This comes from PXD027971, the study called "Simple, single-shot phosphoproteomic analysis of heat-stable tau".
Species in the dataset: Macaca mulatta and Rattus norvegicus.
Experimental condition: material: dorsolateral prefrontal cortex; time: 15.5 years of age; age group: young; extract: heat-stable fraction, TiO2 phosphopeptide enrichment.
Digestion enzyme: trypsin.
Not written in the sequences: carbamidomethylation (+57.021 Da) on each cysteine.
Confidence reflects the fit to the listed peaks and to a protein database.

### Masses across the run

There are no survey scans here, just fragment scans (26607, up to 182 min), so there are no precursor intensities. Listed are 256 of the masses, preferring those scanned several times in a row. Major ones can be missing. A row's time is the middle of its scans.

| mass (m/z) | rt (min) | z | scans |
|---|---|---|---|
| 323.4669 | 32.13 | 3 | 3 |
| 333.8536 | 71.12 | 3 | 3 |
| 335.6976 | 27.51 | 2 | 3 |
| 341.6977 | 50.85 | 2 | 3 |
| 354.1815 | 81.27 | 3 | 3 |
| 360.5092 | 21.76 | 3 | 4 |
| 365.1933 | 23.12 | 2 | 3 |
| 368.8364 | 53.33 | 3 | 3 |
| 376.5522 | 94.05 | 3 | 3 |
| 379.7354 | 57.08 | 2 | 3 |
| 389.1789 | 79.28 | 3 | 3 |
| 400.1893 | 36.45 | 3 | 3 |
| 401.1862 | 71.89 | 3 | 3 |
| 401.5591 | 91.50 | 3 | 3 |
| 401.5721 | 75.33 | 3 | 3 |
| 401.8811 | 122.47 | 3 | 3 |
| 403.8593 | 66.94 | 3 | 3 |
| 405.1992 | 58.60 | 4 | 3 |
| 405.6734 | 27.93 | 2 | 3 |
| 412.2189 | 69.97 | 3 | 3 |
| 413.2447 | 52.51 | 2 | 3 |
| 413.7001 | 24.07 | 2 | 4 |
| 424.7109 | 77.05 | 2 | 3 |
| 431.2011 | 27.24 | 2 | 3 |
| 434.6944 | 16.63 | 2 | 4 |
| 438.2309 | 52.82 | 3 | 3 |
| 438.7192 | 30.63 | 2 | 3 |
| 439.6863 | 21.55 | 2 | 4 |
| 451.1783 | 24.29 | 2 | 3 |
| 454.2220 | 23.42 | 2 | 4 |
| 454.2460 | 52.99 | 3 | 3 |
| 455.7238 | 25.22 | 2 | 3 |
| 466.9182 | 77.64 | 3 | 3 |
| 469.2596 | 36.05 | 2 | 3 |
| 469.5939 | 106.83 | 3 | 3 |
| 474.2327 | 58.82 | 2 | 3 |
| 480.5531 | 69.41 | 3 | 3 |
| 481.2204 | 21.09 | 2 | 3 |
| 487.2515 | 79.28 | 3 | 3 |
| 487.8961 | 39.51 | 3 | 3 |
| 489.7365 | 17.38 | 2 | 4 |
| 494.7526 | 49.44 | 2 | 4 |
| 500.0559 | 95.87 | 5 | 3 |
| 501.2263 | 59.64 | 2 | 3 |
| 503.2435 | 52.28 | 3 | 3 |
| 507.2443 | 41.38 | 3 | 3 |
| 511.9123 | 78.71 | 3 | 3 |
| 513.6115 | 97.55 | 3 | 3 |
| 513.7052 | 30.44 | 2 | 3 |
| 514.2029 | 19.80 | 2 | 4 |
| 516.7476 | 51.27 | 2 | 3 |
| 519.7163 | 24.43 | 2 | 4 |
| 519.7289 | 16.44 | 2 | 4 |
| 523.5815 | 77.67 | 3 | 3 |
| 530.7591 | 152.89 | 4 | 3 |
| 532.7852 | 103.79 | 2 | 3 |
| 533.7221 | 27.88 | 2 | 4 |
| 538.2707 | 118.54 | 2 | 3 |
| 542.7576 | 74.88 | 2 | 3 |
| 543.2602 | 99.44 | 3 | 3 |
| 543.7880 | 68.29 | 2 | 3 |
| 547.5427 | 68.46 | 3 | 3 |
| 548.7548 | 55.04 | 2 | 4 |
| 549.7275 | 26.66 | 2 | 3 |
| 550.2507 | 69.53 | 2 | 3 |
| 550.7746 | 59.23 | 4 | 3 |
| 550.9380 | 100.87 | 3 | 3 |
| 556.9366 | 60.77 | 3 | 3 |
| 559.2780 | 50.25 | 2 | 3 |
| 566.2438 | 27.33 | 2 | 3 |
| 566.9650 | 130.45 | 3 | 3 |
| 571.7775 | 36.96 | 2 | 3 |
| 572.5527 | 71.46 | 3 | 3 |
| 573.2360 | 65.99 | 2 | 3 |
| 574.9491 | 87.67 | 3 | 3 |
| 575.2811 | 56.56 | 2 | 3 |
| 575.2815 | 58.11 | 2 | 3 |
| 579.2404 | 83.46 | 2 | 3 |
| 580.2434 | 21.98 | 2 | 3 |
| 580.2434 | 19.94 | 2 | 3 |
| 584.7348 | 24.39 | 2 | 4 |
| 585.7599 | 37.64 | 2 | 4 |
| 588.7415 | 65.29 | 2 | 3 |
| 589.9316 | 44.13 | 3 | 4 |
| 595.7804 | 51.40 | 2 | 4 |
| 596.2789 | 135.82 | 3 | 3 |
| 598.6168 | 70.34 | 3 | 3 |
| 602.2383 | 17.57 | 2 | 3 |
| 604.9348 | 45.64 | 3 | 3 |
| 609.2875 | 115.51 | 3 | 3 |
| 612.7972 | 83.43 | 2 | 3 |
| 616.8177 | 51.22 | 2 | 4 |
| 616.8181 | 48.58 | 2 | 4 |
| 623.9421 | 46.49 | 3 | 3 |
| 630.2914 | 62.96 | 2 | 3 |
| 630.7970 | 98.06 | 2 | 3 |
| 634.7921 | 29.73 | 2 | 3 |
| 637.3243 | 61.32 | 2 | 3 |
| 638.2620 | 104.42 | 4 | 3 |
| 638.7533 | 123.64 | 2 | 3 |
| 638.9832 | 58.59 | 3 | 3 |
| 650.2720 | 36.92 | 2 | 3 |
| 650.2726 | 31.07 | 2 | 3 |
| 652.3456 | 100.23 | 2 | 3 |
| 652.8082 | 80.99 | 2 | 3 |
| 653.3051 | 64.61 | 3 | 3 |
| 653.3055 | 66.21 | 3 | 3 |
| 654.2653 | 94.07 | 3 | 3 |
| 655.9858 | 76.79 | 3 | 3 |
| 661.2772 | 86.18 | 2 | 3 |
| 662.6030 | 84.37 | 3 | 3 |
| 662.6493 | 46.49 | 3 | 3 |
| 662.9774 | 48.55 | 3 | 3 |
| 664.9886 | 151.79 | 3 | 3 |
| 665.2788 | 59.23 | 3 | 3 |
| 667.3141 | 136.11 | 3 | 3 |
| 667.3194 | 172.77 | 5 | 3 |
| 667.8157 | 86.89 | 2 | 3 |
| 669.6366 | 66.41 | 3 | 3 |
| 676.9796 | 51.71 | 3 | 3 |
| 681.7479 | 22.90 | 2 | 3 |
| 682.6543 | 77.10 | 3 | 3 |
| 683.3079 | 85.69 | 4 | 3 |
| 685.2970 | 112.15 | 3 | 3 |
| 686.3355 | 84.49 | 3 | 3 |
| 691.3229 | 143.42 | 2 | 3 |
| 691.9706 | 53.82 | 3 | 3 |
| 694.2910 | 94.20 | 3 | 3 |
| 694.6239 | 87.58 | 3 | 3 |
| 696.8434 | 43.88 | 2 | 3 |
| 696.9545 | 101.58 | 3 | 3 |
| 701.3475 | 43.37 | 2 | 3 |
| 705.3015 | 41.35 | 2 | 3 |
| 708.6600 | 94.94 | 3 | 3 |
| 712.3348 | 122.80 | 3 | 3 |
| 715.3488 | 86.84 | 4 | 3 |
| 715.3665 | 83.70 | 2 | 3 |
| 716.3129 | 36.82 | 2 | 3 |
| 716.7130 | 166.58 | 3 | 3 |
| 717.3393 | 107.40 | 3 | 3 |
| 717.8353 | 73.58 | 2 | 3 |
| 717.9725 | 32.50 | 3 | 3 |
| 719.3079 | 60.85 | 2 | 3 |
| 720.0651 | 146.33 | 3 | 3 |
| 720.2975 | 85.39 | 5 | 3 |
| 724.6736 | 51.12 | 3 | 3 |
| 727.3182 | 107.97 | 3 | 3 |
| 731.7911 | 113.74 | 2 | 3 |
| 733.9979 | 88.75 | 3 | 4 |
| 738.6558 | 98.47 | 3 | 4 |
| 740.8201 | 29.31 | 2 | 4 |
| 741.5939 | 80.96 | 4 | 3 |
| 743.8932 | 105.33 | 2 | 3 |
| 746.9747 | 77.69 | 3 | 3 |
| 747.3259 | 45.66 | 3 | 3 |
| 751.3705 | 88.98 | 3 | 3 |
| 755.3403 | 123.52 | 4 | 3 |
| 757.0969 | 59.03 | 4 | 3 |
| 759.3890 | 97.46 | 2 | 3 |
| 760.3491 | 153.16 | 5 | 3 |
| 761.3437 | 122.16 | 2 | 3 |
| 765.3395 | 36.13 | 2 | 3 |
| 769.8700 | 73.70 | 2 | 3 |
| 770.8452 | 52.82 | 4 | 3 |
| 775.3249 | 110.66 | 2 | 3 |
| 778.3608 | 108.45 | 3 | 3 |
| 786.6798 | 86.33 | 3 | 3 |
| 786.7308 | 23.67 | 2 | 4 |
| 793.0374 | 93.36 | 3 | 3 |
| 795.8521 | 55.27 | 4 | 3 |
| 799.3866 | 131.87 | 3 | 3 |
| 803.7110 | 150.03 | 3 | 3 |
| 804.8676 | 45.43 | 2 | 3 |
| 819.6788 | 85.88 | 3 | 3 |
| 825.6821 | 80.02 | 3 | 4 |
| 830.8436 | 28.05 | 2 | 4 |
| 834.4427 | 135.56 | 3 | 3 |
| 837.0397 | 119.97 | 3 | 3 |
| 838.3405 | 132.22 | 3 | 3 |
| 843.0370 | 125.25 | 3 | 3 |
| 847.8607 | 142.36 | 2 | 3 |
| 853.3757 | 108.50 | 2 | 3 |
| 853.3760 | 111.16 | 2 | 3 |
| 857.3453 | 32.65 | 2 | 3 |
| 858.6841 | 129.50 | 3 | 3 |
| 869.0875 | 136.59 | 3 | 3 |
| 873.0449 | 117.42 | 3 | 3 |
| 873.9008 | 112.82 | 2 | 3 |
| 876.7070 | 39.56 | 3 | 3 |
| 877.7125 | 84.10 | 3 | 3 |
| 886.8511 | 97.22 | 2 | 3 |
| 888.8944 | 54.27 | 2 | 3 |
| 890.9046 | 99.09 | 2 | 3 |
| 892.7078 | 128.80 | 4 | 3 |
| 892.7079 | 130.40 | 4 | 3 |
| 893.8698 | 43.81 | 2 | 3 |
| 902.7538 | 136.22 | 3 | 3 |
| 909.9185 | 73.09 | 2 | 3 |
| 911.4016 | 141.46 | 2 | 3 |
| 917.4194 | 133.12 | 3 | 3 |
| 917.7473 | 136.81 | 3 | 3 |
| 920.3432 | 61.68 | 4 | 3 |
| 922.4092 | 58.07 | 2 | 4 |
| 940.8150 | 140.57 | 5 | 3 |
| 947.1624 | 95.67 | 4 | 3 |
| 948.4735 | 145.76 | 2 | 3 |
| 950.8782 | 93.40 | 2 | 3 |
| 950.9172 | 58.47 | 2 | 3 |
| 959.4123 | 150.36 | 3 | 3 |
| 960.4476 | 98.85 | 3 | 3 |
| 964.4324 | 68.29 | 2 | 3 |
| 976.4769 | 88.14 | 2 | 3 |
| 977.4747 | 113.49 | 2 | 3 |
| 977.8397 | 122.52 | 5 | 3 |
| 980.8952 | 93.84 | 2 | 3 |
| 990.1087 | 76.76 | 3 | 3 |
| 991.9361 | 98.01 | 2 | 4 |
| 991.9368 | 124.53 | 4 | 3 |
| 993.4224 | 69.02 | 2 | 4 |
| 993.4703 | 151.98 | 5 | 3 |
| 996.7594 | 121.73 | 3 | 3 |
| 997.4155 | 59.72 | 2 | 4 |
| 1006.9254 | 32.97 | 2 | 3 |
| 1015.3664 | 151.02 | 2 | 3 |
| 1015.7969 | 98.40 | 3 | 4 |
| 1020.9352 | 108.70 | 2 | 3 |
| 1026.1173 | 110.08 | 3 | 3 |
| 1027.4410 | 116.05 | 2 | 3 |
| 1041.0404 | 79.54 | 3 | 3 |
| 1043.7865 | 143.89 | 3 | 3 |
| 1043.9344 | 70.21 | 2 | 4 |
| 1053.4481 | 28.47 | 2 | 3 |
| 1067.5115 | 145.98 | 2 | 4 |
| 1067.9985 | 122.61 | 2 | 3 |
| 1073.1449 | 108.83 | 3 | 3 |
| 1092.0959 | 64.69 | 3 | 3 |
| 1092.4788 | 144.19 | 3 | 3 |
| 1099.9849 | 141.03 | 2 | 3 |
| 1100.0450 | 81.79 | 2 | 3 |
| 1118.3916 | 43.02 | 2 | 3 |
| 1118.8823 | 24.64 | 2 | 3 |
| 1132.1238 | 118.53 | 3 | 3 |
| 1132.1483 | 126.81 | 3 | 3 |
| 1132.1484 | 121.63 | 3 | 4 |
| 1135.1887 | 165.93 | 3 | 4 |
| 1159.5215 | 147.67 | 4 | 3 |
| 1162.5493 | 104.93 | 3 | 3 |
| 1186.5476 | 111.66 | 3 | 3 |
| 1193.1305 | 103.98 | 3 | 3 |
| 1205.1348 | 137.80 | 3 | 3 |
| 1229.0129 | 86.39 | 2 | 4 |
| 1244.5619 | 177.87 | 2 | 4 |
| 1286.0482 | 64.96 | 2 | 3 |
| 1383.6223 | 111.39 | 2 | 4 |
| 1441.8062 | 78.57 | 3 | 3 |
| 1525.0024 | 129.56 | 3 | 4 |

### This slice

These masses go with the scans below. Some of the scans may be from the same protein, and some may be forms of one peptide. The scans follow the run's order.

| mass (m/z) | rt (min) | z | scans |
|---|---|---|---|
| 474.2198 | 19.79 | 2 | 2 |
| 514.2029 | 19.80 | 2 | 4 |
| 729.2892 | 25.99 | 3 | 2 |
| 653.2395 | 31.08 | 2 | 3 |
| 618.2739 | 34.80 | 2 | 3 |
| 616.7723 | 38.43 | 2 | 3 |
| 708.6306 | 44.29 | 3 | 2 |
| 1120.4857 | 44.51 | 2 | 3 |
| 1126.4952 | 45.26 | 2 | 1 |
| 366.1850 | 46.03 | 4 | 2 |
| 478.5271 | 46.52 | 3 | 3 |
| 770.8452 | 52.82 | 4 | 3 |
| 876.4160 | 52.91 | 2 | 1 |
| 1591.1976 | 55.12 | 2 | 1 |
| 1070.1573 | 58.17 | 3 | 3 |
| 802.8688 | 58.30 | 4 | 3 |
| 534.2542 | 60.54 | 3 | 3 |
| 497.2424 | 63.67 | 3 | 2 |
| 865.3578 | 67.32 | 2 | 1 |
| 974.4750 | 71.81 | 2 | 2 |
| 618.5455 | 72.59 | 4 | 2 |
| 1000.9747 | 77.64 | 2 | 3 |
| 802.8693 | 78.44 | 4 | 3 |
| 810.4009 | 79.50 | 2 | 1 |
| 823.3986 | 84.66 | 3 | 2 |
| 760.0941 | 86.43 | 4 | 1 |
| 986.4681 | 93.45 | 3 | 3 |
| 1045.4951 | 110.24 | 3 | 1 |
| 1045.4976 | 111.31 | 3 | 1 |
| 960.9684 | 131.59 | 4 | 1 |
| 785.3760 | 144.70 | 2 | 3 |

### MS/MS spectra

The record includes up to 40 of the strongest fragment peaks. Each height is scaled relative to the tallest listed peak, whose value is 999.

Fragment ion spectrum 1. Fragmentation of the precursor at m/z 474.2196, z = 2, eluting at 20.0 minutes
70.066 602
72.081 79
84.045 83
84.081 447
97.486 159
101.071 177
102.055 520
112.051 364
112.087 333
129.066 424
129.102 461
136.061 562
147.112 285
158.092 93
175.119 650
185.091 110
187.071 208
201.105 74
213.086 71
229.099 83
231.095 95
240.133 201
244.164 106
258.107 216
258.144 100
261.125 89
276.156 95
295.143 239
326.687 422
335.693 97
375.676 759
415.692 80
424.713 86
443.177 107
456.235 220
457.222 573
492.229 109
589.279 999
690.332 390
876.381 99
Matches: {"AGETPSEEK": "secure, 99%"}
Explained peaks:
* 70.066 = immonium P
* 84.045 = immonium E-H2O
* 84.081 = immonium K-NH3
* 101.071 = a2
* 102.055 = immonium E
* 129.066 = b2
* 129.102 = y1-H2O
* 147.112 = y1
* 258.107 = b3
* 258.144 = y2-H2O
* 276.156 = y2
* 295.143 = y5++
* 443.177 = internal PSEE
* 492.229 = y4
* 589.279 = y5
* 690.332 = y6
* 876.381 = y8

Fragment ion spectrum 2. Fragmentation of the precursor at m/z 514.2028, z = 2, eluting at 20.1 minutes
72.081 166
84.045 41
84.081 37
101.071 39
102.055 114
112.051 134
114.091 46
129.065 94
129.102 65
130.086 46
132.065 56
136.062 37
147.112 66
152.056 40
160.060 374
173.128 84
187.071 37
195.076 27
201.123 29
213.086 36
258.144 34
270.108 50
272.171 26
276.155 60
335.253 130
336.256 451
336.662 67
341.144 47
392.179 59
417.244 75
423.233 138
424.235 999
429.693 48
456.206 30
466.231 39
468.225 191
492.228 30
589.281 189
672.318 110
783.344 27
Against scan 1, this peptide measures about 79.97 Da heavier. Recurring here: that scan's b2, y1, y2, y4 and y5.
Matches: {"AGET(+79.97)PSEEK": "secure, 99%"}
Explained peaks:
* 84.045 = immonium E-H2O
* 84.081 = immonium K-NH3
* 101.071 = a2
* 102.055 = immonium E
* 129.065 = b2
* 129.102 = y1-H2O
* 130.086 = y1-NH3
* 147.112 = y1
* 258.144 = y2-H2O
* 276.155 = y2
* 336.662 = y6-H3PO4++
* 341.144 = b4-H3PO4
* 429.693 = y8-H3PO4++
* 492.228 = y4
* 589.281 = y5
* 672.318 = y6-H3PO4

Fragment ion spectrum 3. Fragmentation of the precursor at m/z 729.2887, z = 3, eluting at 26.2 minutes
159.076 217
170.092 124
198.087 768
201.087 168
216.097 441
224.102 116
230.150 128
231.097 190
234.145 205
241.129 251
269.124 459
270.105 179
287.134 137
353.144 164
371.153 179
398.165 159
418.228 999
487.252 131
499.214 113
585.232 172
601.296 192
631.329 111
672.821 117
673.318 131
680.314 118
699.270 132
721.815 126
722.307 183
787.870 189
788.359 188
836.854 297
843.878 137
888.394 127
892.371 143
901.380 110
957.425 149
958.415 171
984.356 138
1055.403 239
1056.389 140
Matches: {"AGSAETESATKAS(+79.97)TDNS(+79.97)PSSK": "favoured, 75%", "AGSAETESATKAST(+79.97)DNS(+79.97)PSSK": "outside chance, 15%"}
Too few site-determining ions to place the modification firmly.
Explained peaks (first sequence):
* 159.076 = internal SA
* 198.087 = b3-H2O
* 201.087 = internal AE
* 216.097 = b3
* 230.150 = internal TK
* 231.097 = internal ET
* 234.145 = y2
* 269.124 = b4-H2O
* 287.134 = b4
* 398.165 = b5-H2O
* 418.228 = y4
* 487.252 = y5-H3PO4
* 499.214 = b6-H2O
* 585.232 = y5
* 601.296 = y6-H3PO4
* 699.270 = y6
* 721.815 = y14-H3PO4++
* 836.854 = y16-H3PO4++
* 901.380 = y17-H3PO4++
* 984.356 = y9-H3PO4
* 1055.403 = y10-H3PO4

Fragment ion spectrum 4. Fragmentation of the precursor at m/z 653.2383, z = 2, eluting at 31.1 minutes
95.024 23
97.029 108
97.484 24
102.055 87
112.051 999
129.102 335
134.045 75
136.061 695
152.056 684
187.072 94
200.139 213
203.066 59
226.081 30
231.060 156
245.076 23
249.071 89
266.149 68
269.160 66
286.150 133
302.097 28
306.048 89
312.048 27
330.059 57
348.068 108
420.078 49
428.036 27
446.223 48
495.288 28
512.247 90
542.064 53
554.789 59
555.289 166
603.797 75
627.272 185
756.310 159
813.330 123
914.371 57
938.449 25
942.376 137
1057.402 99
Matches: {"REPEDEGEDDD": "secure, 99%"}
Explained peaks:
* 102.055 = immonium E
* 134.045 = y1
* 231.060 = y2-H2O
* 249.071 = y2
* 286.150 = b2
* 302.097 = internal DEG
* 512.247 = b4
* 627.272 = b5
* 756.310 = b6
* 813.330 = b7
* 942.376 = b8
* 1057.402 = b9

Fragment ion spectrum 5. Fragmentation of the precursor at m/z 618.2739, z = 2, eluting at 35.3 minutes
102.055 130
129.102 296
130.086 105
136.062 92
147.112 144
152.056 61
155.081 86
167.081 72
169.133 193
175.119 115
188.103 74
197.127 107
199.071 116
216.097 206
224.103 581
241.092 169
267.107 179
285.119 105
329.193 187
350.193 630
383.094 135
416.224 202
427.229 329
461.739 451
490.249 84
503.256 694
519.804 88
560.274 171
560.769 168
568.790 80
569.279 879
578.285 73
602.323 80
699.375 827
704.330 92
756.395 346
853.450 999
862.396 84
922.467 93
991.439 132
Matches: {"NTS(+79.97)PGPVSSPGR": "secure, 99%"}
Explained peaks:
* 155.081 = internal PG
* 169.133 = internal PV-CO
* 175.119 = y1
* 188.103 = a2
* 197.127 = internal PV
* 199.071 = b2-NH3
* 216.097 = b2
* 285.119 = b3-H3PO4
* 329.193 = y3
* 350.193 = y7++
* 383.094 = b3
* 416.224 = y4
* 427.229 = y9++
* 461.739 = y10-H3PO4++
* 503.256 = y5
* 569.279 = precursor-H3PO4++
* 602.323 = y6
* 699.375 = y7
* 756.395 = y8
* 853.450 = y9
* 922.467 = y10-H3PO4

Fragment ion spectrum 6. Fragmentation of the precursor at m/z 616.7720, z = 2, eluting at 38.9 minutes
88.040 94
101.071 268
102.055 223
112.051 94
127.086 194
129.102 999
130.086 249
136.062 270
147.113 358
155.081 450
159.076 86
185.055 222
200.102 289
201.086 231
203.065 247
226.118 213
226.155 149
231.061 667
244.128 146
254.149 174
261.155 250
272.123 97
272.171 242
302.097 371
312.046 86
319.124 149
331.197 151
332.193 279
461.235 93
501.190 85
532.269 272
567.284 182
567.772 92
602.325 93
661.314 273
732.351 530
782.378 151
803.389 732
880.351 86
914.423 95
Matches: {"DDAQAAEAEANK": "secure, 99%"}
Explained peaks:
* 88.040 = a1
* 101.071 = immonium Q
* 102.055 = immonium E
* 129.102 = y1-H2O
* 130.086 = y1-NH3
* 147.113 = y1
* 200.102 = internal AQ
* 201.086 = internal AE
* 203.065 = a2
* 231.061 = b2
* 244.128 = y2-NH3
* 261.155 = y2
* 272.123 = internal AAE
* 302.097 = b3
* 332.193 = y3
* 461.235 = y4
* 501.190 = b5
* 532.269 = y5
* 661.314 = y6
* 732.351 = y7
* 803.389 = y8
* 914.423 = y9-NH3

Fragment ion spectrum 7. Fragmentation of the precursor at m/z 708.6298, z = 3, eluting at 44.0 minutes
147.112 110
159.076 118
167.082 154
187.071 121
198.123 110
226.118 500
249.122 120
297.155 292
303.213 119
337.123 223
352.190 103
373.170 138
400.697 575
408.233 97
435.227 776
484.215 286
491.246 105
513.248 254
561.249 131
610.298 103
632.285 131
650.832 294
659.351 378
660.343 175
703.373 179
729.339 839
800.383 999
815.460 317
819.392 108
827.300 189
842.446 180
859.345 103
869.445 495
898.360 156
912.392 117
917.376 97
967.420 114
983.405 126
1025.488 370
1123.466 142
Matches: {"GEGDAATEQAAPQAPASS(+79.97)EEK": "uncertain, 50%", "GEGDAATEQAAPQAPAS(+79.97)SEEK": "uncertain, 40%"}
Too few site-determining ions to place the modification firmly.
Explained peaks (first sequence):
* 147.112 = y1
* 159.076 = a2
* 187.071 = b2
* 198.123 = internal PQ-CO
* 226.118 = internal PQ
* 297.155 = internal APQ
* 373.170 = internal AATE
* 400.697 = y8-H3PO4++
* 513.248 = y10-H3PO4++
* 561.249 = y5-H3PO4
* 632.285 = y6-H3PO4
* 729.339 = y7-H3PO4
* 800.383 = y8-H3PO4
* 859.345 = b9
* 898.360 = y8
* 983.405 = b11-H2O
* 1025.488 = y10-H3PO4
* 1123.466 = y10

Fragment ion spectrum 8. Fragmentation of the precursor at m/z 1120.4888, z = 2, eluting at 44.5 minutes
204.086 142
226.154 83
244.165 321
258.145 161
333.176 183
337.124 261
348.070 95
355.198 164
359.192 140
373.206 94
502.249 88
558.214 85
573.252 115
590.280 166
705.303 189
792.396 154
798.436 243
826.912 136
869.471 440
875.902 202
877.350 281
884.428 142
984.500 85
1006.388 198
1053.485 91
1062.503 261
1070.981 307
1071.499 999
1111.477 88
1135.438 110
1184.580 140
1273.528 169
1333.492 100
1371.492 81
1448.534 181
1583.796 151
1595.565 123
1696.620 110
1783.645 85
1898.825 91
Matches: {"ASTDNS(+79.97)PSSKAEDAPAKEEPK via the M+1 peak": "probable, 85%"}
Explained peaks:
* 226.154 = y2-H2O
* 244.165 = y2
* 355.198 = y3-H2O
* 373.206 = y3
* 502.249 = y4
* 558.214 = b6-H3PO4
* 792.396 = y15++
* 798.436 = y7
* 826.912 = y16-H3PO4++
* 869.471 = y8
* 875.902 = y16++
* 984.500 = y9
* 1111.477 = precursor-NH3++
* 1184.580 = y11
* 1583.796 = y15

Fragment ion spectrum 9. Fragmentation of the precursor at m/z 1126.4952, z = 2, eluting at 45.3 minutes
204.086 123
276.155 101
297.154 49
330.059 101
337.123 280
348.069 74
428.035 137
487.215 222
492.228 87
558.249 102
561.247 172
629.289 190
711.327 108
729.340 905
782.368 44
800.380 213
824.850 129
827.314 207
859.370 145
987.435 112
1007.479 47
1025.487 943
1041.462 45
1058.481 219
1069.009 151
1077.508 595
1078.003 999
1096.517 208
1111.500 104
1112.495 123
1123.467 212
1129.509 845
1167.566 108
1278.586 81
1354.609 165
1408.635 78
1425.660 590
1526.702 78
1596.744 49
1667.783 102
Matches: {"KGEGDAATEQAAPQAPAS(+79.97)SEEK": "probable, 90%", "KGEGDAATEQAAPQAPASS(+79.97)EEK": "outside chance, 10%"}
Too few site-determining ions to place the modification firmly.
Explained peaks (first sequence):
* 276.155 = y2
* 297.154 = b3-H2O
* 487.215 = b5
* 492.228 = y4
* 558.249 = b6
* 561.247 = y5-H3PO4
* 629.289 = b7
* 729.340 = y7-H3PO4
* 800.380 = y8-H3PO4
* 827.314 = y7
* 859.370 = b9
* 987.435 = b10
* 1025.487 = y10-H3PO4
* 1058.481 = b11
* 1077.508 = precursor-H3PO4++
* 1078.003 = precursor-H3PO4++ iso1
* 1096.517 = y11-H3PO4
* 1111.500 = b12-H2O
* 1112.495 = b12-NH3
* 1123.467 = y10
* 1129.509 = b12
* 1167.566 = y12-H3PO4
* 1354.609 = b14
* 1408.635 = b15-NH3
* 1425.660 = b15
* 1596.744 = y16-H3PO4
* 1667.783 = y17-H3PO4

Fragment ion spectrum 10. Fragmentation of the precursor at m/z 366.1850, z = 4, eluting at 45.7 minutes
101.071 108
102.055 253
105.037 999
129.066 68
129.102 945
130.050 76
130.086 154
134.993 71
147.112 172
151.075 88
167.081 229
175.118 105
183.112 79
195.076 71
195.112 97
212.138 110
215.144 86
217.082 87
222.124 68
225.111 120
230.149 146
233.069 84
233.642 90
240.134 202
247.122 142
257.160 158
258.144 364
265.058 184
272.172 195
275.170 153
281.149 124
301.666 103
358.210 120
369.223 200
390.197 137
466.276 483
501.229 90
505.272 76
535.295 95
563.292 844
Matches: {"TKQVEKNDEDQK": "probable, 90%"}
Explained peaks:
* 101.071 = immonium Q
* 102.055 = immonium E
* 129.102 = y1-H2O
* 130.086 = y1-NH3
* 147.112 = y1
* 212.138 = b2-H2O
* 230.149 = b2
* 257.160 = y2-H2O
* 258.144 = y2-NH3
* 275.170 = y2
* 358.210 = b3
* 390.197 = y3
* 501.229 = y4-H2O

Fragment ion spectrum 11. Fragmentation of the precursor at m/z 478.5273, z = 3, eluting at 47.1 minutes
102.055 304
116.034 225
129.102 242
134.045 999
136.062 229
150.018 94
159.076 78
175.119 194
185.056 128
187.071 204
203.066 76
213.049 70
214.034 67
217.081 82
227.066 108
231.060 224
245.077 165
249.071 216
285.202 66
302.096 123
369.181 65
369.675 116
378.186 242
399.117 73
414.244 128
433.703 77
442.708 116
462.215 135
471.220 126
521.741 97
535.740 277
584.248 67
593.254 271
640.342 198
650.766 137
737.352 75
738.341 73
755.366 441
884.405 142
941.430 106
Relative to scan 4, the neutral mass is about 128.10 Da heavier. Shared peaks include that scan's y1 and y2. Moved by the same mass: that scan's b2 to 414.244 (b3 here), b4 to 640.342 (b5 here), b5 to 755.366 (b6 here), b6 to 884.405 (b7 here), b7 to 941.430 (b8 here).
Matches: {"KREPEDEGEDDD": "secure, 99%"}
Explained peaks:
* 102.055 = immonium E
* 116.034 = y1-H2O
* 134.045 = y1
* 159.076 = internal EG-CO
* 187.071 = internal EG
* 217.081 = internal ED-CO
* 227.066 = internal ED-H2O
* 231.060 = y2-H2O
* 245.077 = internal ED
* 249.071 = y2
* 285.202 = b2
* 302.096 = internal DEG
* 369.181 = b6-H2O++
* 369.675 = b6-NH3++
* 378.186 = b6++
* 414.244 = b3
* 433.703 = b7-H2O++
* 442.708 = b7++
* 462.215 = b8-H2O++
* 471.220 = b8++
* 535.740 = b9++
* 584.248 = b10-H2O++
* 593.254 = b10++
* 640.342 = b5
* 650.766 = b11++
* 737.352 = b6-H2O
* 738.341 = b6-NH3
* 755.366 = b6
* 884.405 = b7
* 941.430 = b8

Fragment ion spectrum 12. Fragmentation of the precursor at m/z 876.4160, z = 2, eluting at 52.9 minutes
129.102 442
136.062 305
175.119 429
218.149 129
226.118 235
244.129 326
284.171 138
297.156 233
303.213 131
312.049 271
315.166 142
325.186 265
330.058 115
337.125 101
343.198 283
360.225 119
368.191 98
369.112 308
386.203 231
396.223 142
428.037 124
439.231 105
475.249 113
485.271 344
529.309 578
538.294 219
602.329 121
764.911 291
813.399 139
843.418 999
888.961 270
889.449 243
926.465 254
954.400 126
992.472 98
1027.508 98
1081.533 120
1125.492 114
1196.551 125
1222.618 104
Matches: {"AAVTAAAATT(+79.97)PAAEDAAAK": "favoured, 80%", "AAVTAAAAT(+79.97)TPAAEDAAAK": "outside chance, 5%"}
Too few site-determining ions to place the modification firmly.
Explained peaks (first sequence):
* 129.102 = y1-H2O
* 218.149 = y2
* 226.118 = internal TAA-H2O
* 244.129 = internal TAA
* 315.166 = internal TAAA
* 325.186 = b4-H2O
* 343.198 = b4
* 360.225 = y4
* 396.223 = b5-H2O
* 475.249 = y5
* 485.271 = b6
* 538.294 = b7-H2O
* 843.418 = y9
* 926.465 = y10-H3PO4
* 1027.508 = y11-H3PO4
* 1125.492 = y11

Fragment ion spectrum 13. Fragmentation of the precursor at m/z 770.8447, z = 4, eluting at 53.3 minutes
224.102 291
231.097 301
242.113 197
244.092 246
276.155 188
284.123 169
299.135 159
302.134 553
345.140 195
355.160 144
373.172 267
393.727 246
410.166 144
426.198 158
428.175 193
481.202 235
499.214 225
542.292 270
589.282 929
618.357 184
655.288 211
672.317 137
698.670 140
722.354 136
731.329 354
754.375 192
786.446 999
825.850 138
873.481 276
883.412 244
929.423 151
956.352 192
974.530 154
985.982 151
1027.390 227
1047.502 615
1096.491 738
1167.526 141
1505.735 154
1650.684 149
Matches: {"GEGTTATEAAPATGSKPDEPGKAGET(+79.97)PSEEK": "probable, 90%"}
Explained peaks:
* 231.097 = internal TE
* 244.092 = b3
* 276.155 = y2
* 284.123 = internal EPG
* 302.134 = internal ATE
* 345.140 = b4
* 373.172 = internal ATEA
* 428.175 = b5-H2O
* 499.214 = b6-H2O
* 542.292 = internal PATGSK
* 589.282 = y5
* 655.288 = y12++
* 672.317 = y6-H3PO4
* 731.329 = y21+++
* 825.850 = y15++
* 929.423 = y9-H3PO4
* 956.352 = y8
* 1027.390 = y9
* 1047.502 = y21-H3PO4++
* 1096.491 = y21++
* 1167.526 = y23++
* 1650.684 = y15

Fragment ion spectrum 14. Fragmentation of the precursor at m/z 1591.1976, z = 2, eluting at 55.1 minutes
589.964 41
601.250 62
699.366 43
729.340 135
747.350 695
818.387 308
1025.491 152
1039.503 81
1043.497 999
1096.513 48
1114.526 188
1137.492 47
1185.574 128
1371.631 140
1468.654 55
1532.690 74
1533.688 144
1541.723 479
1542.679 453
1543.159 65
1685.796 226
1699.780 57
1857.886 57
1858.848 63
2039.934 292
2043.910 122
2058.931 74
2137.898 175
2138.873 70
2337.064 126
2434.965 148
Matches: {"AGET(+79.97)PSEEKKGEGDAATEQAAPQAPASSEEK via the M+1 peak": "probable, 85%"}
Explained peaks:
* 601.250 = internal PASSEE
* 699.366 = internal PSEEKK
* 729.340 = y7-H2O
* 747.350 = y7
* 818.387 = y8
* 1025.491 = y10-H2O
* 1039.503 = b10-H3PO4
* 1043.497 = y10
* 1114.526 = y11
* 1137.492 = b10
* 1185.574 = y12
* 1371.631 = y27++
* 1468.654 = b15-H3PO4
* 1685.796 = y17
* 2043.910 = y21
* 2137.898 = b21

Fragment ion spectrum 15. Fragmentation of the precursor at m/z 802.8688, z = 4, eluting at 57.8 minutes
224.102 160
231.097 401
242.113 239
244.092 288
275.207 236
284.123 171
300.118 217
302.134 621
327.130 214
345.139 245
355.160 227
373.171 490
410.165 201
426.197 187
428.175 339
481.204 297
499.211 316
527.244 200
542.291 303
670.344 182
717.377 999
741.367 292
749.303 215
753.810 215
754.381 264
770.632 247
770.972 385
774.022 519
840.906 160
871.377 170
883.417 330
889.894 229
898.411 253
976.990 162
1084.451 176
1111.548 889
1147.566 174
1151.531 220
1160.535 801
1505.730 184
Relative to scan 13, the neutral mass is about 128.10 Da heavier. The peaks in common include that scan's b3 and b4. Shifted by that mass, divided by the ion's charge: scan 13's y5 to 717.377 (y6 here), y8 to 1084.451 (y9 here), y15++ to 889.894 (y16++ here), y21++ to 1160.535 (y22++ here), y21+++ to 774.022 (y22+++ here).
Matches: {"GEGTTATEAAPATGSKPDEPGKAGET(+79.97)PSEEKK": "probable, 90%"}
Explained peaks:
* 231.097 = internal TE
* 244.092 = b3
* 275.207 = y2
* 284.123 = internal EPG
* 302.134 = internal ATE
* 327.130 = b4-H2O
* 345.139 = b4
* 373.171 = internal ATEA
* 428.175 = b5-H2O
* 499.211 = b6-H2O
* 542.291 = internal PATGSK
* 670.344 = y13-H3PO4++
* 717.377 = y6
* 774.022 = y22+++
* 840.906 = y16-H3PO4++
* 871.377 = b10-H2O
* 889.894 = y16++
* 1084.451 = y9
* 1111.548 = y22-H3PO4++
* 1151.531 = y22-H2O++
* 1160.535 = y22++

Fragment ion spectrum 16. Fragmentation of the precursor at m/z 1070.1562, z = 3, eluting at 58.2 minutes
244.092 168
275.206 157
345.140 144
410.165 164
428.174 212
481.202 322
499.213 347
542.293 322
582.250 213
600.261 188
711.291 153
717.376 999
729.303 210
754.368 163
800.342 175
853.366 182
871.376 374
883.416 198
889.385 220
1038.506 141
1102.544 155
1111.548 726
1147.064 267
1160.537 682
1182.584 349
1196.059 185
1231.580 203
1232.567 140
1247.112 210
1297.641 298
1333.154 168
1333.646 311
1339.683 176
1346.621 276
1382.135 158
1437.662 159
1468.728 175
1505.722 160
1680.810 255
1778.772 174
The same neutral mass as scan 15, in a different charge state and at about the same time. The peaks in common include scan 15's b3, b4, y2, y6 and y22++.
Matches: {"GEGTTATEAAPATGSKPDEPGKAGET(+79.97)PSEEKK": "probable, 90%"}
Explained peaks:
* 244.092 = b3
* 275.206 = y2
* 345.140 = b4
* 428.174 = b5-H2O
* 499.213 = b6-H2O
* 542.293 = internal PATGSK
* 600.261 = b7-H2O
* 717.376 = y6
* 729.303 = b8-H2O
* 800.342 = b9-H2O
* 871.376 = b10-H2O
* 889.385 = b10
* 1111.548 = y22-H3PO4++
* 1147.064 = y23-H3PO4++
* 1160.537 = y22++
* 1182.584 = y24-H3PO4++
* 1196.059 = y23++
* 1231.580 = y24++
* 1247.112 = y25-H3PO4++
* 1297.641 = y26-H3PO4++
* 1333.154 = y27-H3PO4++
* 1333.646 = y27-H3PO4++ iso1
* 1339.683 = y13-H3PO4
* 1346.621 = y26++
* 1382.135 = y27++
* 1437.662 = y13
* 1468.728 = y14-H3PO4
* 1680.810 = y16-H3PO4
* 1778.772 = y16

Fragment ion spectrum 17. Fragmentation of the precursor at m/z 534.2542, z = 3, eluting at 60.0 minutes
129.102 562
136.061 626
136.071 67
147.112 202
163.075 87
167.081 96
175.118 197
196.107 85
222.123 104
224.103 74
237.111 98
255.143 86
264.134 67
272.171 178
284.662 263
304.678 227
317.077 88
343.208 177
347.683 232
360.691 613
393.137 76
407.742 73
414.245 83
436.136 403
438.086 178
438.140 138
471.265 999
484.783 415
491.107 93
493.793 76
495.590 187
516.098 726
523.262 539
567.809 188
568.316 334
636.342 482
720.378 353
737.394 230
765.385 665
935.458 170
Matches: {"GPRPDLETS(+79.97)PGAAPR": "favoured, 80%", "GPRPDLET(+79.97)SPGAAPR": "outside chance, 15%"}
Too few site-determining ions to place the modification firmly.
Explained peaks (first sequence):
* 175.118 = y1
* 196.107 = b4-NH3++
* 255.143 = y2-NH3
* 272.171 = y2
* 284.662 = y6++
* 343.208 = y3
* 414.245 = y4
* 471.265 = y5
* 523.262 = b5
* 568.316 = y6
* 636.342 = b6
* 737.394 = a7
* 765.385 = b7
* 935.458 = b9-H3PO4

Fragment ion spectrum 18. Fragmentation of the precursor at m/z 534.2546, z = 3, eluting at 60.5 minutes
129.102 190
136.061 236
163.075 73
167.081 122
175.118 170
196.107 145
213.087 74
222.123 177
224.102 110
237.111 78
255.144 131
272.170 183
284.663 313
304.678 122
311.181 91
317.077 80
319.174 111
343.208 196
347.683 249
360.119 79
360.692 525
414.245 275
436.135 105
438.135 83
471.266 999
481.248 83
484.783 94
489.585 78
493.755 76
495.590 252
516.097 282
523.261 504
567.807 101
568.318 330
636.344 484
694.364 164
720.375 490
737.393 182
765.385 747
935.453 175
Matches: {"GPRPDLETS(+79.97)PGAAPR": "probable, 95%"}
Explained peaks:
* 175.118 = y1
* 196.107 = b4-NH3++
* 213.087 = internal PD
* 255.144 = y2-NH3
* 272.170 = y2
* 284.663 = y6++
* 311.181 = b3
* 319.174 = y7-H3PO4++
* 343.208 = y3
* 414.245 = y4
* 471.266 = y5
* 523.261 = b5
* 568.318 = y6
* 636.344 = b6
* 737.393 = a7
* 765.385 = b7
* 935.453 = b9-H3PO4

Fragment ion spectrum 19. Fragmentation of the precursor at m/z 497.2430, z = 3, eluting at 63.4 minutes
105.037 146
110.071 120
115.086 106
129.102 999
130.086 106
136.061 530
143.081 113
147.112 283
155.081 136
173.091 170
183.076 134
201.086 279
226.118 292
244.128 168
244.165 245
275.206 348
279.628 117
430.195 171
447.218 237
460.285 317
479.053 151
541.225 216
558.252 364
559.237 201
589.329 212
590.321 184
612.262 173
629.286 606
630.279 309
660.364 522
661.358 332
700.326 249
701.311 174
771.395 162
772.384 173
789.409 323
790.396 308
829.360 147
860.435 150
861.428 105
Matches: {"KDDAQAAEAEANKK via the M+1 peak": "probable, 85%"}
Explained peaks:
* 115.086 = internal AA-CO
* 129.102 = y1-H2O
* 130.086 = y1-NH3
* 143.081 = internal AA
* 147.112 = y1
* 173.091 = internal AE-CO
* 183.076 = internal AE-H2O
* 201.086 = internal AE
* 226.118 = b2-H2O
* 244.128 = b2
* 275.206 = y2
* 279.628 = b5++
* 430.195 = b4
* 460.285 = y4
* 541.225 = b5-NH3
* 558.252 = b5
* 589.329 = y5
* 612.262 = b6-NH3
* 629.286 = b6
* 660.364 = y6
* 700.326 = b7
* 771.395 = y7-H2O
* 772.384 = y7-NH3
* 789.409 = y7
* 829.360 = b8
* 860.435 = y8

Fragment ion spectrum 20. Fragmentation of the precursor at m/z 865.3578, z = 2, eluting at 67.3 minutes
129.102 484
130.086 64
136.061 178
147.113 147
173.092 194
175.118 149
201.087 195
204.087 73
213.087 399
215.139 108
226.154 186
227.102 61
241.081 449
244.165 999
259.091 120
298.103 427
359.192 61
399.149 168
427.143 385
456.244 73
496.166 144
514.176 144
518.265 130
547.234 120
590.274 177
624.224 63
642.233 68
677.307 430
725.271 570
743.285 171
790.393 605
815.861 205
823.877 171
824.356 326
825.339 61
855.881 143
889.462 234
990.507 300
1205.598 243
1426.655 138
Matches: {"(+42.01)-S(+79.97)EGESQTVLSSGSDPK": "secure, 99%"}
Explained peaks:
* 129.102 = y1-H2O
* 130.086 = y1-NH3
* 147.113 = y1
* 213.087 = internal DP
* 226.154 = y2-H2O
* 241.081 = b2-H3PO4
* 244.165 = y2
* 298.103 = b3-H3PO4
* 359.192 = y3
* 427.143 = b4-H3PO4
* 514.176 = b5-H3PO4
* 590.274 = y6
* 642.233 = b6-H3PO4
* 677.307 = y7
* 743.285 = b7-H3PO4
* 790.393 = y8
* 889.462 = y9
* 990.507 = y10
* 1205.598 = y12

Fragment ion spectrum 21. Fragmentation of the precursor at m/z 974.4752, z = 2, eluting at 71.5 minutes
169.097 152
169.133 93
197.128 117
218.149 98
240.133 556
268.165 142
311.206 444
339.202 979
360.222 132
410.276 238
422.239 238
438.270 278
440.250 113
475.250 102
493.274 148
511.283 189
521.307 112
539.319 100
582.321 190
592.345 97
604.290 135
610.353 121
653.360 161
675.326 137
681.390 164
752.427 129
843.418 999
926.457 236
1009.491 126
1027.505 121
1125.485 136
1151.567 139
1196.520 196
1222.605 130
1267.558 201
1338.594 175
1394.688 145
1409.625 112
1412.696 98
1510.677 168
Matches: {"VPAAVTAAAATT(+79.97)PAAEDAAAK": "probable, 95%"}
Explained peaks:
* 169.097 = internal PA
* 169.133 = a2
* 197.128 = b2
* 218.149 = y2
* 240.133 = internal PAA
* 268.165 = b3
* 311.206 = a4
* 339.202 = b4
* 360.222 = y4
* 410.276 = a5
* 438.270 = b5
* 440.250 = internal PAAVT
* 475.250 = y5
* 511.283 = internal PAAVTA
* 521.307 = b6-H2O
* 539.319 = b6
* 592.345 = b7-H2O
* 604.290 = y6
* 610.353 = b7
* 675.326 = y7
* 681.390 = b8
* 752.427 = b9
* 843.418 = y9
* 926.457 = y10-H3PO4
* 1027.505 = y11-H3PO4
* 1125.485 = y11
* 1196.520 = y12
* 1267.558 = y13
* 1338.594 = y14
* 1409.625 = y15
* 1412.696 = y16-H3PO4
* 1510.677 = y16

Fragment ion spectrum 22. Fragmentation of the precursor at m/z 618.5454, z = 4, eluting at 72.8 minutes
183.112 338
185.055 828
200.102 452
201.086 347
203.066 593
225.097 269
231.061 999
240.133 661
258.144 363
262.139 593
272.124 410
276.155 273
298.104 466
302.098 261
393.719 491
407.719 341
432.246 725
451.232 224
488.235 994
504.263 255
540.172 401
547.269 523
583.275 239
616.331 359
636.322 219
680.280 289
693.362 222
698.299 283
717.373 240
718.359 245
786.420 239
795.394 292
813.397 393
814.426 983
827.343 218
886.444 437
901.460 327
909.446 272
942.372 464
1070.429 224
Matches: {"DDAQAAEAEANKKDEAPVADGVEK": "probable, 90%"}
Explained peaks:
* 203.066 = a2
* 231.061 = b2
* 258.144 = y2-H2O
* 272.124 = internal AAE
* 276.155 = y2
* 302.098 = b3
* 407.719 = y8++
* 432.246 = y4
* 547.269 = y5
* 693.362 = y13++
* 717.373 = y7
* 814.426 = y8

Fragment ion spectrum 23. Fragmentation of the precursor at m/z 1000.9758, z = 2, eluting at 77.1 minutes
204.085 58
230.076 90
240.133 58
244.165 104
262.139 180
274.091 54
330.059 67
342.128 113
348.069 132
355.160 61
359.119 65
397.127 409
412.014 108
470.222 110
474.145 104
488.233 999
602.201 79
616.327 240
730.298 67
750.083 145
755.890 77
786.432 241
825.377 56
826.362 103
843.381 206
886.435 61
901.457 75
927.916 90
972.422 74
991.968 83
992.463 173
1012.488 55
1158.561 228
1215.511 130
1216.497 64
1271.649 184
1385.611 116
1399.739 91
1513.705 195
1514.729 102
Matches: {"NDEDQKIEQDGIKPEDK": "secure, 99%"}
Explained peaks:
* 230.076 = b2
* 262.139 = y2
* 342.128 = internal PED
* 359.119 = b3
* 470.222 = y4-H2O
* 474.145 = b4
* 488.233 = y4
* 602.201 = b5
* 616.327 = y5
* 730.298 = b6
* 755.890 = y13-NH3++
* 786.432 = y7
* 825.377 = b7-H2O
* 826.362 = b7-NH3
* 843.381 = b7
* 886.435 = y15++
* 901.457 = y8
* 927.916 = b16++
* 972.422 = b8
* 991.968 = precursor-H2O++
* 992.463 = precursor-NH3++
* 1012.488 = y9-NH3
* 1158.561 = y10
* 1215.511 = b10
* 1271.649 = y11
* 1385.611 = b12
* 1399.739 = y12
* 1513.705 = b13

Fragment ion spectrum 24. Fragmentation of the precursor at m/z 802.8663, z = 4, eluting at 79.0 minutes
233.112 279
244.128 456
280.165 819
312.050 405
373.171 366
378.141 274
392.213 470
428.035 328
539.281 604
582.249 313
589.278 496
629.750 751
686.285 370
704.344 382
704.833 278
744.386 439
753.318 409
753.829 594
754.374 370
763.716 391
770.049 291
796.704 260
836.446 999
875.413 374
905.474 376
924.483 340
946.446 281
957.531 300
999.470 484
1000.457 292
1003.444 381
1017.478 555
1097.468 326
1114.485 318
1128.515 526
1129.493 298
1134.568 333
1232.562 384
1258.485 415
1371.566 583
Matches: {"KGEGTTATEAAPATGSKPDEPGKAGET(+79.97)PSEEK": "outside chance, 35%", "KGEGTTATEAAPATGS(+79.97)KPDEPGKAGETPSEEK": "outside chance, 15%", "KGEGTTATEAAPAT(+79.97)GSKPDEPGKAGETPSEEK": "outside chance, 5%"}
Too few site-determining ions to place the modification firmly.
Explained peaks (first sequence):
* 589.278 = y5
* 875.413 = b9
* 946.446 = b10
* 999.470 = b11-H2O
* 1000.457 = b11-NH3
* 1003.444 = y19-H2O++
* 1017.478 = b11

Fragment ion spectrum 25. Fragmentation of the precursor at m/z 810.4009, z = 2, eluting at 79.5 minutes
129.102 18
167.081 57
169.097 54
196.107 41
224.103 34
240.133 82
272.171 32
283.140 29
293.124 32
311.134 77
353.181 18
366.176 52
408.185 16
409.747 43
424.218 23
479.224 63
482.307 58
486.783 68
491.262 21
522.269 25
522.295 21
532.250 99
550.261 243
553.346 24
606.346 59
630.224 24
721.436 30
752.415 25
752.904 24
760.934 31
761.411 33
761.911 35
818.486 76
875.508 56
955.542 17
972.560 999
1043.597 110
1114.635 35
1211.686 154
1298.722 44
Matches: {"GS(+79.97)PSPAAPGPPAAPLPR": "probable, 90%", "GSPS(+79.97)PAAPGPPAAPLPR": "outside chance, 10%"}
Too few site-determining ions to place the modification firmly.
Explained peaks (first sequence):
* 169.097 = internal PA
* 224.103 = b3-H3PO4
* 240.133 = internal PAA
* 272.171 = y2
* 311.134 = b4-H3PO4
* 353.181 = internal PSPA
* 408.185 = b5-H3PO4
* 409.747 = y8++
* 424.218 = internal PSPAA
* 479.224 = b6-H3PO4
* 482.307 = y4
* 486.783 = y10++
* 491.262 = internal PAAPGP
* 550.261 = b7-H3PO4
* 553.346 = y5
* 606.346 = y13++
* 630.224 = b7-H2O
* 721.436 = y7
* 761.411 = precursor-H3PO4++
* 761.911 = precursor-H3PO4++ iso1
* 818.486 = y8
* 875.508 = y9
* 955.542 = y10-NH3
* 972.560 = y10
* 1043.597 = y11
* 1114.635 = y12
* 1211.686 = y13
* 1298.722 = y14

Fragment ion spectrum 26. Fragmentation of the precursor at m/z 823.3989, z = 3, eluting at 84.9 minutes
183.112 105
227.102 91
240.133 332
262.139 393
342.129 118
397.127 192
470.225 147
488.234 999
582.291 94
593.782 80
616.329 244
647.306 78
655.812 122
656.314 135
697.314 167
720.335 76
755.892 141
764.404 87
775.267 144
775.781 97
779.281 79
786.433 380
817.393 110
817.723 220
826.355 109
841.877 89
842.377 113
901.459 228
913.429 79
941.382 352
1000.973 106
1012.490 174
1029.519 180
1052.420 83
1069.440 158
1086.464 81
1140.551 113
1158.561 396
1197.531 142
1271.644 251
Compared with scan 23, this peptide measures about 467.24 Da heavier. Shared peaks include that scan's y2, y4, y5, y7, y8, y10 and y11. Shifted by that mass: that scan's b2 to 697.314 (b6 here), b3 to 826.355 (b7 here), b4 to 941.382 (b8 here), b5 to 1069.440 (b9 here), b6 to 1197.531 (b10 here).
Matches: {"(-17.03)-QVEKNDEDQKIEQDGIKPEDK": "secure, 99%"}
Explained peaks:
* 183.112 = a2
* 227.102 = internal PE
* 262.139 = y2
* 342.129 = internal PED
* 470.225 = y4-H2O
* 488.234 = y4
* 582.291 = b5
* 616.329 = y5
* 647.306 = b11-NH3++
* 655.812 = b11++
* 656.314 = b11++ iso1
* 697.314 = b6
* 720.335 = b12++
* 755.892 = y13-NH3++
* 764.404 = y13++
* 786.433 = y7
* 817.393 = precursor-H2O+++
* 817.723 = precursor-NH3+++
* 826.355 = b7
* 841.877 = b14++
* 842.377 = b14++ iso1
* 901.459 = y8
* 941.382 = b8
* 1000.973 = y17++
* 1012.490 = y9-NH3
* 1029.519 = y9
* 1052.420 = b9-NH3
* 1069.440 = b9
* 1140.551 = y10-H2O
* 1158.561 = y10
* 1197.531 = b10
* 1271.644 = y11

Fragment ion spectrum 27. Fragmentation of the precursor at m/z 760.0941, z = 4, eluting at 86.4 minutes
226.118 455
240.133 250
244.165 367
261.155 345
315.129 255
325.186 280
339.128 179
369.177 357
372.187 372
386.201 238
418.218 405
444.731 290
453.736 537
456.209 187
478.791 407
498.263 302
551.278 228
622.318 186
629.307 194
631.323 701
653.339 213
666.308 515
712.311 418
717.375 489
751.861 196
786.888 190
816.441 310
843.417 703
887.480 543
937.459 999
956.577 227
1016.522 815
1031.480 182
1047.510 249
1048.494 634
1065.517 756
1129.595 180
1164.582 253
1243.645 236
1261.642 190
Matches: {"ATAQPPTETGES(+79.97)SQAEENIEAVDETKPK": "outside chance, 30%", "ATAQPPTETGESS(+79.97)QAEENIEAVDETKPK": "outside chance, 25%", "ATAQPPT(+79.97)ETGESSQAEENIEAVDETKPK": "outside chance, 15%", "ATAQPPTET(+79.97)GESSQAEENIEAVDETKPK": "outside chance, 15%"}
Too few site-determining ions to place the modification firmly.
Explained peaks (first sequence):
* 226.118 = b3-H2O
* 244.165 = y2
* 372.187 = b4
* 717.375 = y6
* 786.888 = y14++
* 816.441 = y7
* 887.480 = y8
* 1016.522 = y9
* 1129.595 = y10
* 1243.645 = y11

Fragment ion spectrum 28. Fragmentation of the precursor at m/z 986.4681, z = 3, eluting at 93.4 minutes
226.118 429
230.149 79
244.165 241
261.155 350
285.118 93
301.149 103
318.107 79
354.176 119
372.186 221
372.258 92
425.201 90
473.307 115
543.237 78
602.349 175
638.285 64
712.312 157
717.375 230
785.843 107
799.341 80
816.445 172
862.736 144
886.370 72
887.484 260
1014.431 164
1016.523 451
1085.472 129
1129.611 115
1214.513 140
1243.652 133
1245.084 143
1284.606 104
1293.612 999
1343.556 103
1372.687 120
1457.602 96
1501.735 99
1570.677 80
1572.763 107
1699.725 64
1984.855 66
Matches: {"ATAQPPTETGESSQAEENIEAVDETKPK": "secure, 99%"}
Explained peaks:
* 226.118 = b3-H2O
* 230.149 = internal TK
* 244.165 = y2
* 301.149 = internal TAQ
* 354.176 = b4-H2O
* 372.186 = b4
* 372.258 = y3
* 425.201 = internal PPTE
* 473.307 = y4
* 602.349 = y5
* 717.375 = y6
* 816.445 = y7
* 887.484 = y8
* 1016.523 = y9
* 1129.611 = y10
* 1243.652 = y11
* 1245.084 = y23++
* 1284.606 = y24-H2O++
* 1293.612 = y24++
* 1372.687 = y12
* 1501.735 = y13
* 1572.763 = y14

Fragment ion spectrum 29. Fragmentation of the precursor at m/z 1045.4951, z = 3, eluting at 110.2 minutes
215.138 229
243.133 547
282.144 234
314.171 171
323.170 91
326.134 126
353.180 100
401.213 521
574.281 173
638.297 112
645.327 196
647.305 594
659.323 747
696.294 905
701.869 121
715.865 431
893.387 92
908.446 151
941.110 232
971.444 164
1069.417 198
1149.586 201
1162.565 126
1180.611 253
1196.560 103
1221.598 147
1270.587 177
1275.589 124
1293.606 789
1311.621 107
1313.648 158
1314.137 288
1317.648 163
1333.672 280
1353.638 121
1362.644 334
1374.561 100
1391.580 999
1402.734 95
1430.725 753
Matches: {"LEAPPSPSLGSGLGTEHLPPQPTESSS(+79.97)PER": "uncertain, 45%", "LEAPPSPSLGSGLGTEHLPPQPTES(+79.97)SSPER": "outside chance, 25%", "LEAPPSPSLGSGLGTEHLPPQPTESS(+79.97)SPER": "outside chance, 15%"}
Too few site-determining ions to place the modification firmly.
Explained peaks (first sequence):
* 215.138 = a2
* 243.133 = b2
* 282.144 = internal PPS
* 314.171 = b3
* 323.170 = internal PPQ
* 353.180 = internal APPS
* 401.213 = y3
* 647.305 = y12-H3PO4++
* 696.294 = y12++
* 941.110 = y27+++
* 971.444 = y9-H3PO4
* 1069.417 = y9
* 1196.560 = y11-H3PO4
* 1221.598 = y24-H3PO4++
* 1270.587 = y24++
* 1293.606 = y12-H3PO4
* 1313.648 = y26-H3PO4++
* 1374.561 = y12-NH3
* 1391.580 = y12

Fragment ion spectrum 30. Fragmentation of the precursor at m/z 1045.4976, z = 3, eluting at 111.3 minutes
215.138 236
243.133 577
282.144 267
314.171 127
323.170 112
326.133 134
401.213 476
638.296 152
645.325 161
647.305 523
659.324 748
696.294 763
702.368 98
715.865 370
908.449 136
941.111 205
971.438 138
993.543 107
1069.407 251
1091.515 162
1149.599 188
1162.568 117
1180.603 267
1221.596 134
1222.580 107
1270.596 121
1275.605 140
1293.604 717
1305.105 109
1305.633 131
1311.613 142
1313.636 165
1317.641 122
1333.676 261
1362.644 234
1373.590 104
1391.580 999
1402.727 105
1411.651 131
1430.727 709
Matches: {"LEAPPSPSLGSGLGTEHLPPQPTESSS(+79.97)PER": "outside chance, 30%", "LEAPPSPSLGSGLGTEHLPPQPTES(+79.97)SSPER": "outside chance, 15%", "LEAPPSPSLGSGLGTEHLPPQPTESS(+79.97)SPER": "outside chance, 10%"}
Too few site-determining ions to place the modification firmly.
Explained peaks (first sequence):
* 215.138 = a2
* 243.133 = b2
* 282.144 = internal PPS
* 314.171 = b3
* 323.170 = internal PPQ
* 401.213 = y3
* 647.305 = y12-H3PO4++
* 696.294 = y12++
* 971.438 = y9-H3PO4
* 1069.407 = y9
* 1221.596 = y24-H3PO4++
* 1270.596 = y24++
* 1275.605 = b26-NH3++
* 1293.604 = y12-H3PO4
* 1305.105 = y25-H2O++
* 1313.636 = y26-H3PO4++
* 1362.644 = y26++
* 1391.580 = y12

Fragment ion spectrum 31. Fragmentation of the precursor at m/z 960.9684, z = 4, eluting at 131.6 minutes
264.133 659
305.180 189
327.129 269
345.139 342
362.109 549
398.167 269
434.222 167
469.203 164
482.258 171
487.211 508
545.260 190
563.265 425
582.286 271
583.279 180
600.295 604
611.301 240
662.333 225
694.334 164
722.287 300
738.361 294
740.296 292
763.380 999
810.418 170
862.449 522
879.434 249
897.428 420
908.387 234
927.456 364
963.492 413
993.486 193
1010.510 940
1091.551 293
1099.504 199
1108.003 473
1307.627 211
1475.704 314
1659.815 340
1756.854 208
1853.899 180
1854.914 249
Matches: no reliable match

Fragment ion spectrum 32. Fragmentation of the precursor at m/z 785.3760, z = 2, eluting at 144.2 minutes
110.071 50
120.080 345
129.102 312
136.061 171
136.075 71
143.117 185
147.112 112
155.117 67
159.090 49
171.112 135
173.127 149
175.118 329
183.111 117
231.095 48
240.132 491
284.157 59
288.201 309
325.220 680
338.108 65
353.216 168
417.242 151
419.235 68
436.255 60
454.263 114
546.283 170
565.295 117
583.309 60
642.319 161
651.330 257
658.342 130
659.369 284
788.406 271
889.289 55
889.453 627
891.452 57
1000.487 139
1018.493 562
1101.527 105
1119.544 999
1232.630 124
Matches: {"GLS(+79.97)LTETELEELR": "secure, 99%"}
Explained peaks:
* 143.117 = a2
* 171.112 = b2
* 175.118 = y1
* 231.095 = internal TE
* 240.132 = b3-H3PO4
* 288.201 = y2
* 338.108 = b3
* 353.216 = b4-H3PO4
* 417.242 = y3
* 454.263 = b5-H3PO4
* 546.283 = y4
* 583.309 = b6-H3PO4
* 651.330 = y11-H3PO4++
* 659.369 = y5
* 788.406 = y6
* 889.453 = y7
* 1000.487 = y8-H2O
* 1018.493 = y8
* 1101.527 = y9-H2O
* 1119.544 = y9
* 1232.630 = y10

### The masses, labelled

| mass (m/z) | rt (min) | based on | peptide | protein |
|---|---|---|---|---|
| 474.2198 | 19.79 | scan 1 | AGETPSEEK | Neuromodulin (G7MKD0) |
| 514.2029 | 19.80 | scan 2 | AGET(+79.97)PSEEK | Neuromodulin (G7MKD0) |
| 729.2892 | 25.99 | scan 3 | AGSAETESATKAS(+79.97)TDNS(+79.97)PSSK (site uncertain) | Neuromodulin (G7MKD0) |
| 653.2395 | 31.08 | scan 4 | REPEDEGEDDD | Acidic leucine-rich nuclear phosphoprotein 32 family member (A0A8J8XQX6) |
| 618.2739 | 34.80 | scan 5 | NTS(+79.97)PGPVSSPGR | PRR36 |
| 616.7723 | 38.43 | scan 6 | DDAQAAEAEANK | Neuromodulin (G7MKD0) |
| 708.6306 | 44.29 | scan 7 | GEGDAATEQAAPQAPASS(+79.97)EEK (site uncertain) | Neuromodulin (G7MKD0) |
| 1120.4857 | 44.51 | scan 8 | ASTDNS(+79.97)PSSKAEDAPAKEEPK via the M+1 peak | Neuromodulin (G7MKD0) |
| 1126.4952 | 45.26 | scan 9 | KGEGDAATEQAAPQAPAS(+79.97)SEEK (site uncertain) | Neuromodulin (G7MKD0) |
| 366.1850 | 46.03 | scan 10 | TKQVEKNDEDQK | a variant or close relative of Neuromodulin (G7MKD0) |
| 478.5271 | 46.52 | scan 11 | KREPEDEGEDDD | Acidic leucine-rich nuclear phosphoprotein 32 family member (A0A8J8XQX6) |
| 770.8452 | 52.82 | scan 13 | GEGTTATEAAPATGSKPDEPGKAGET(+79.97)PSEEK | Neuromodulin (G7MKD0) |
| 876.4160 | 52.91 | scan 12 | AAVTAAAATT(+79.97)PAAEDAAAK (site uncertain) | Neuromodulin (G7MKD0) |
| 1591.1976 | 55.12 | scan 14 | AGET(+79.97)PSEEKKGEGDAATEQAAPQAPASSEEK via the M+1 peak | Neuromodulin (G7MKD0) |
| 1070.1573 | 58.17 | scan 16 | GEGTTATEAAPATGSKPDEPGKAGET(+79.97)PSEEKK | Neuromodulin (G7MKD0) |
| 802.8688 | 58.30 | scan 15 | GEGTTATEAAPATGSKPDEPGKAGET(+79.97)PSEEKK | Neuromodulin (G7MKD0) |
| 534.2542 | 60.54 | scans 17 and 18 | GPRPDLETS(+79.97)PGAAPR | CARMIL2 |
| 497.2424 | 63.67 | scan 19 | KDDAQAAEAEANKK via the M+1 peak | Neuromodulin (G7MKD0) |
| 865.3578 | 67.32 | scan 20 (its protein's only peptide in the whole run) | (+42.01)-S(+79.97)EGESQTVLSSGSDPK | Nuclear receptor-binding protein (A0A8J8YSI9) (rests on one peptide) |
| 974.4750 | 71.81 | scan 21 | VPAAVTAAAATT(+79.97)PAAEDAAAK | Neuromodulin (G7MKD0) |
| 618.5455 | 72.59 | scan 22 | DDAQAAEAEANKKDEAPVADGVEK | Neuromodulin (G7MKD0) |
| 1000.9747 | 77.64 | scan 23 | NDEDQKIEQDGIKPEDK | Neuromodulin (G7MKD0) |
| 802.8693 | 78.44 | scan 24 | KGEGTTATEAAPATGSKPDEPGKAGET(+79.97)PSEEK (only a guess) | Neuromodulin (G7MKD0), if the peptide is right |
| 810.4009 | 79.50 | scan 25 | GS(+79.97)PSPAAPGPPAAPLPR (site uncertain) | CARMIL2 |
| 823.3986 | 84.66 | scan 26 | (-17.03)-QVEKNDEDQKIEQDGIKPEDK | a variant or close relative of Neuromodulin (G7MKD0) |
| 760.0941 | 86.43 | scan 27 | ATAQPPTETGES(+79.97)SQAEENIEAVDETKPK (site uncertain) | Neuromodulin (G7MKD0) |
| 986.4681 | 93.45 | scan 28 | ATAQPPTETGESSQAEENIEAVDETKPK | Neuromodulin (G7MKD0) |
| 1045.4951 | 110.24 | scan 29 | LEAPPSPSLGSGLGTEHLPPQPTESSS(+79.97)PER (site uncertain) | CARMIL2 |
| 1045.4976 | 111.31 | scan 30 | LEAPPSPSLGSGLGTEHLPPQPTESSS(+79.97)PER (only a guess) | CARMIL2, if the peptide is right |
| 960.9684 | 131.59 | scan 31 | unknown | - |
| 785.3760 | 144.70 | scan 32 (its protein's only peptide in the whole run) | GLS(+79.97)LTETELEELR | Coiled-coil domain containing 136 (G7MMB4) (rests on one peptide) |

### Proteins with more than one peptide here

- Scans 1, 2, 3, 6, 7, 8, 9, 10, 12, 13, 14, 15, 16, 19, 21, 22, 23, 26, 27 and 28: 17 peptides of Neuromodulin (EGK_11312, G7MKD0) or of its close relatives. Scan 24 may belong here too.
- Scans 4 and 11: 2 peptides of Acidic leucine-rich nuclear phosphoprotein 32 family member (EGK_17631, A0A8J8XQX6). These scans cover residues 238-249 of its 249 residues.
- Scans 17, 18, 25 and 29: 3 peptides of Capping protein, Arp2/3 and myosin-I linker protein 2 (CARMIL2, A0A1D5QSG7). These scans cover residues 991-1007, 1113-1127 and 1391-1420 of its 1436 residues. Scan 30 may belong here too.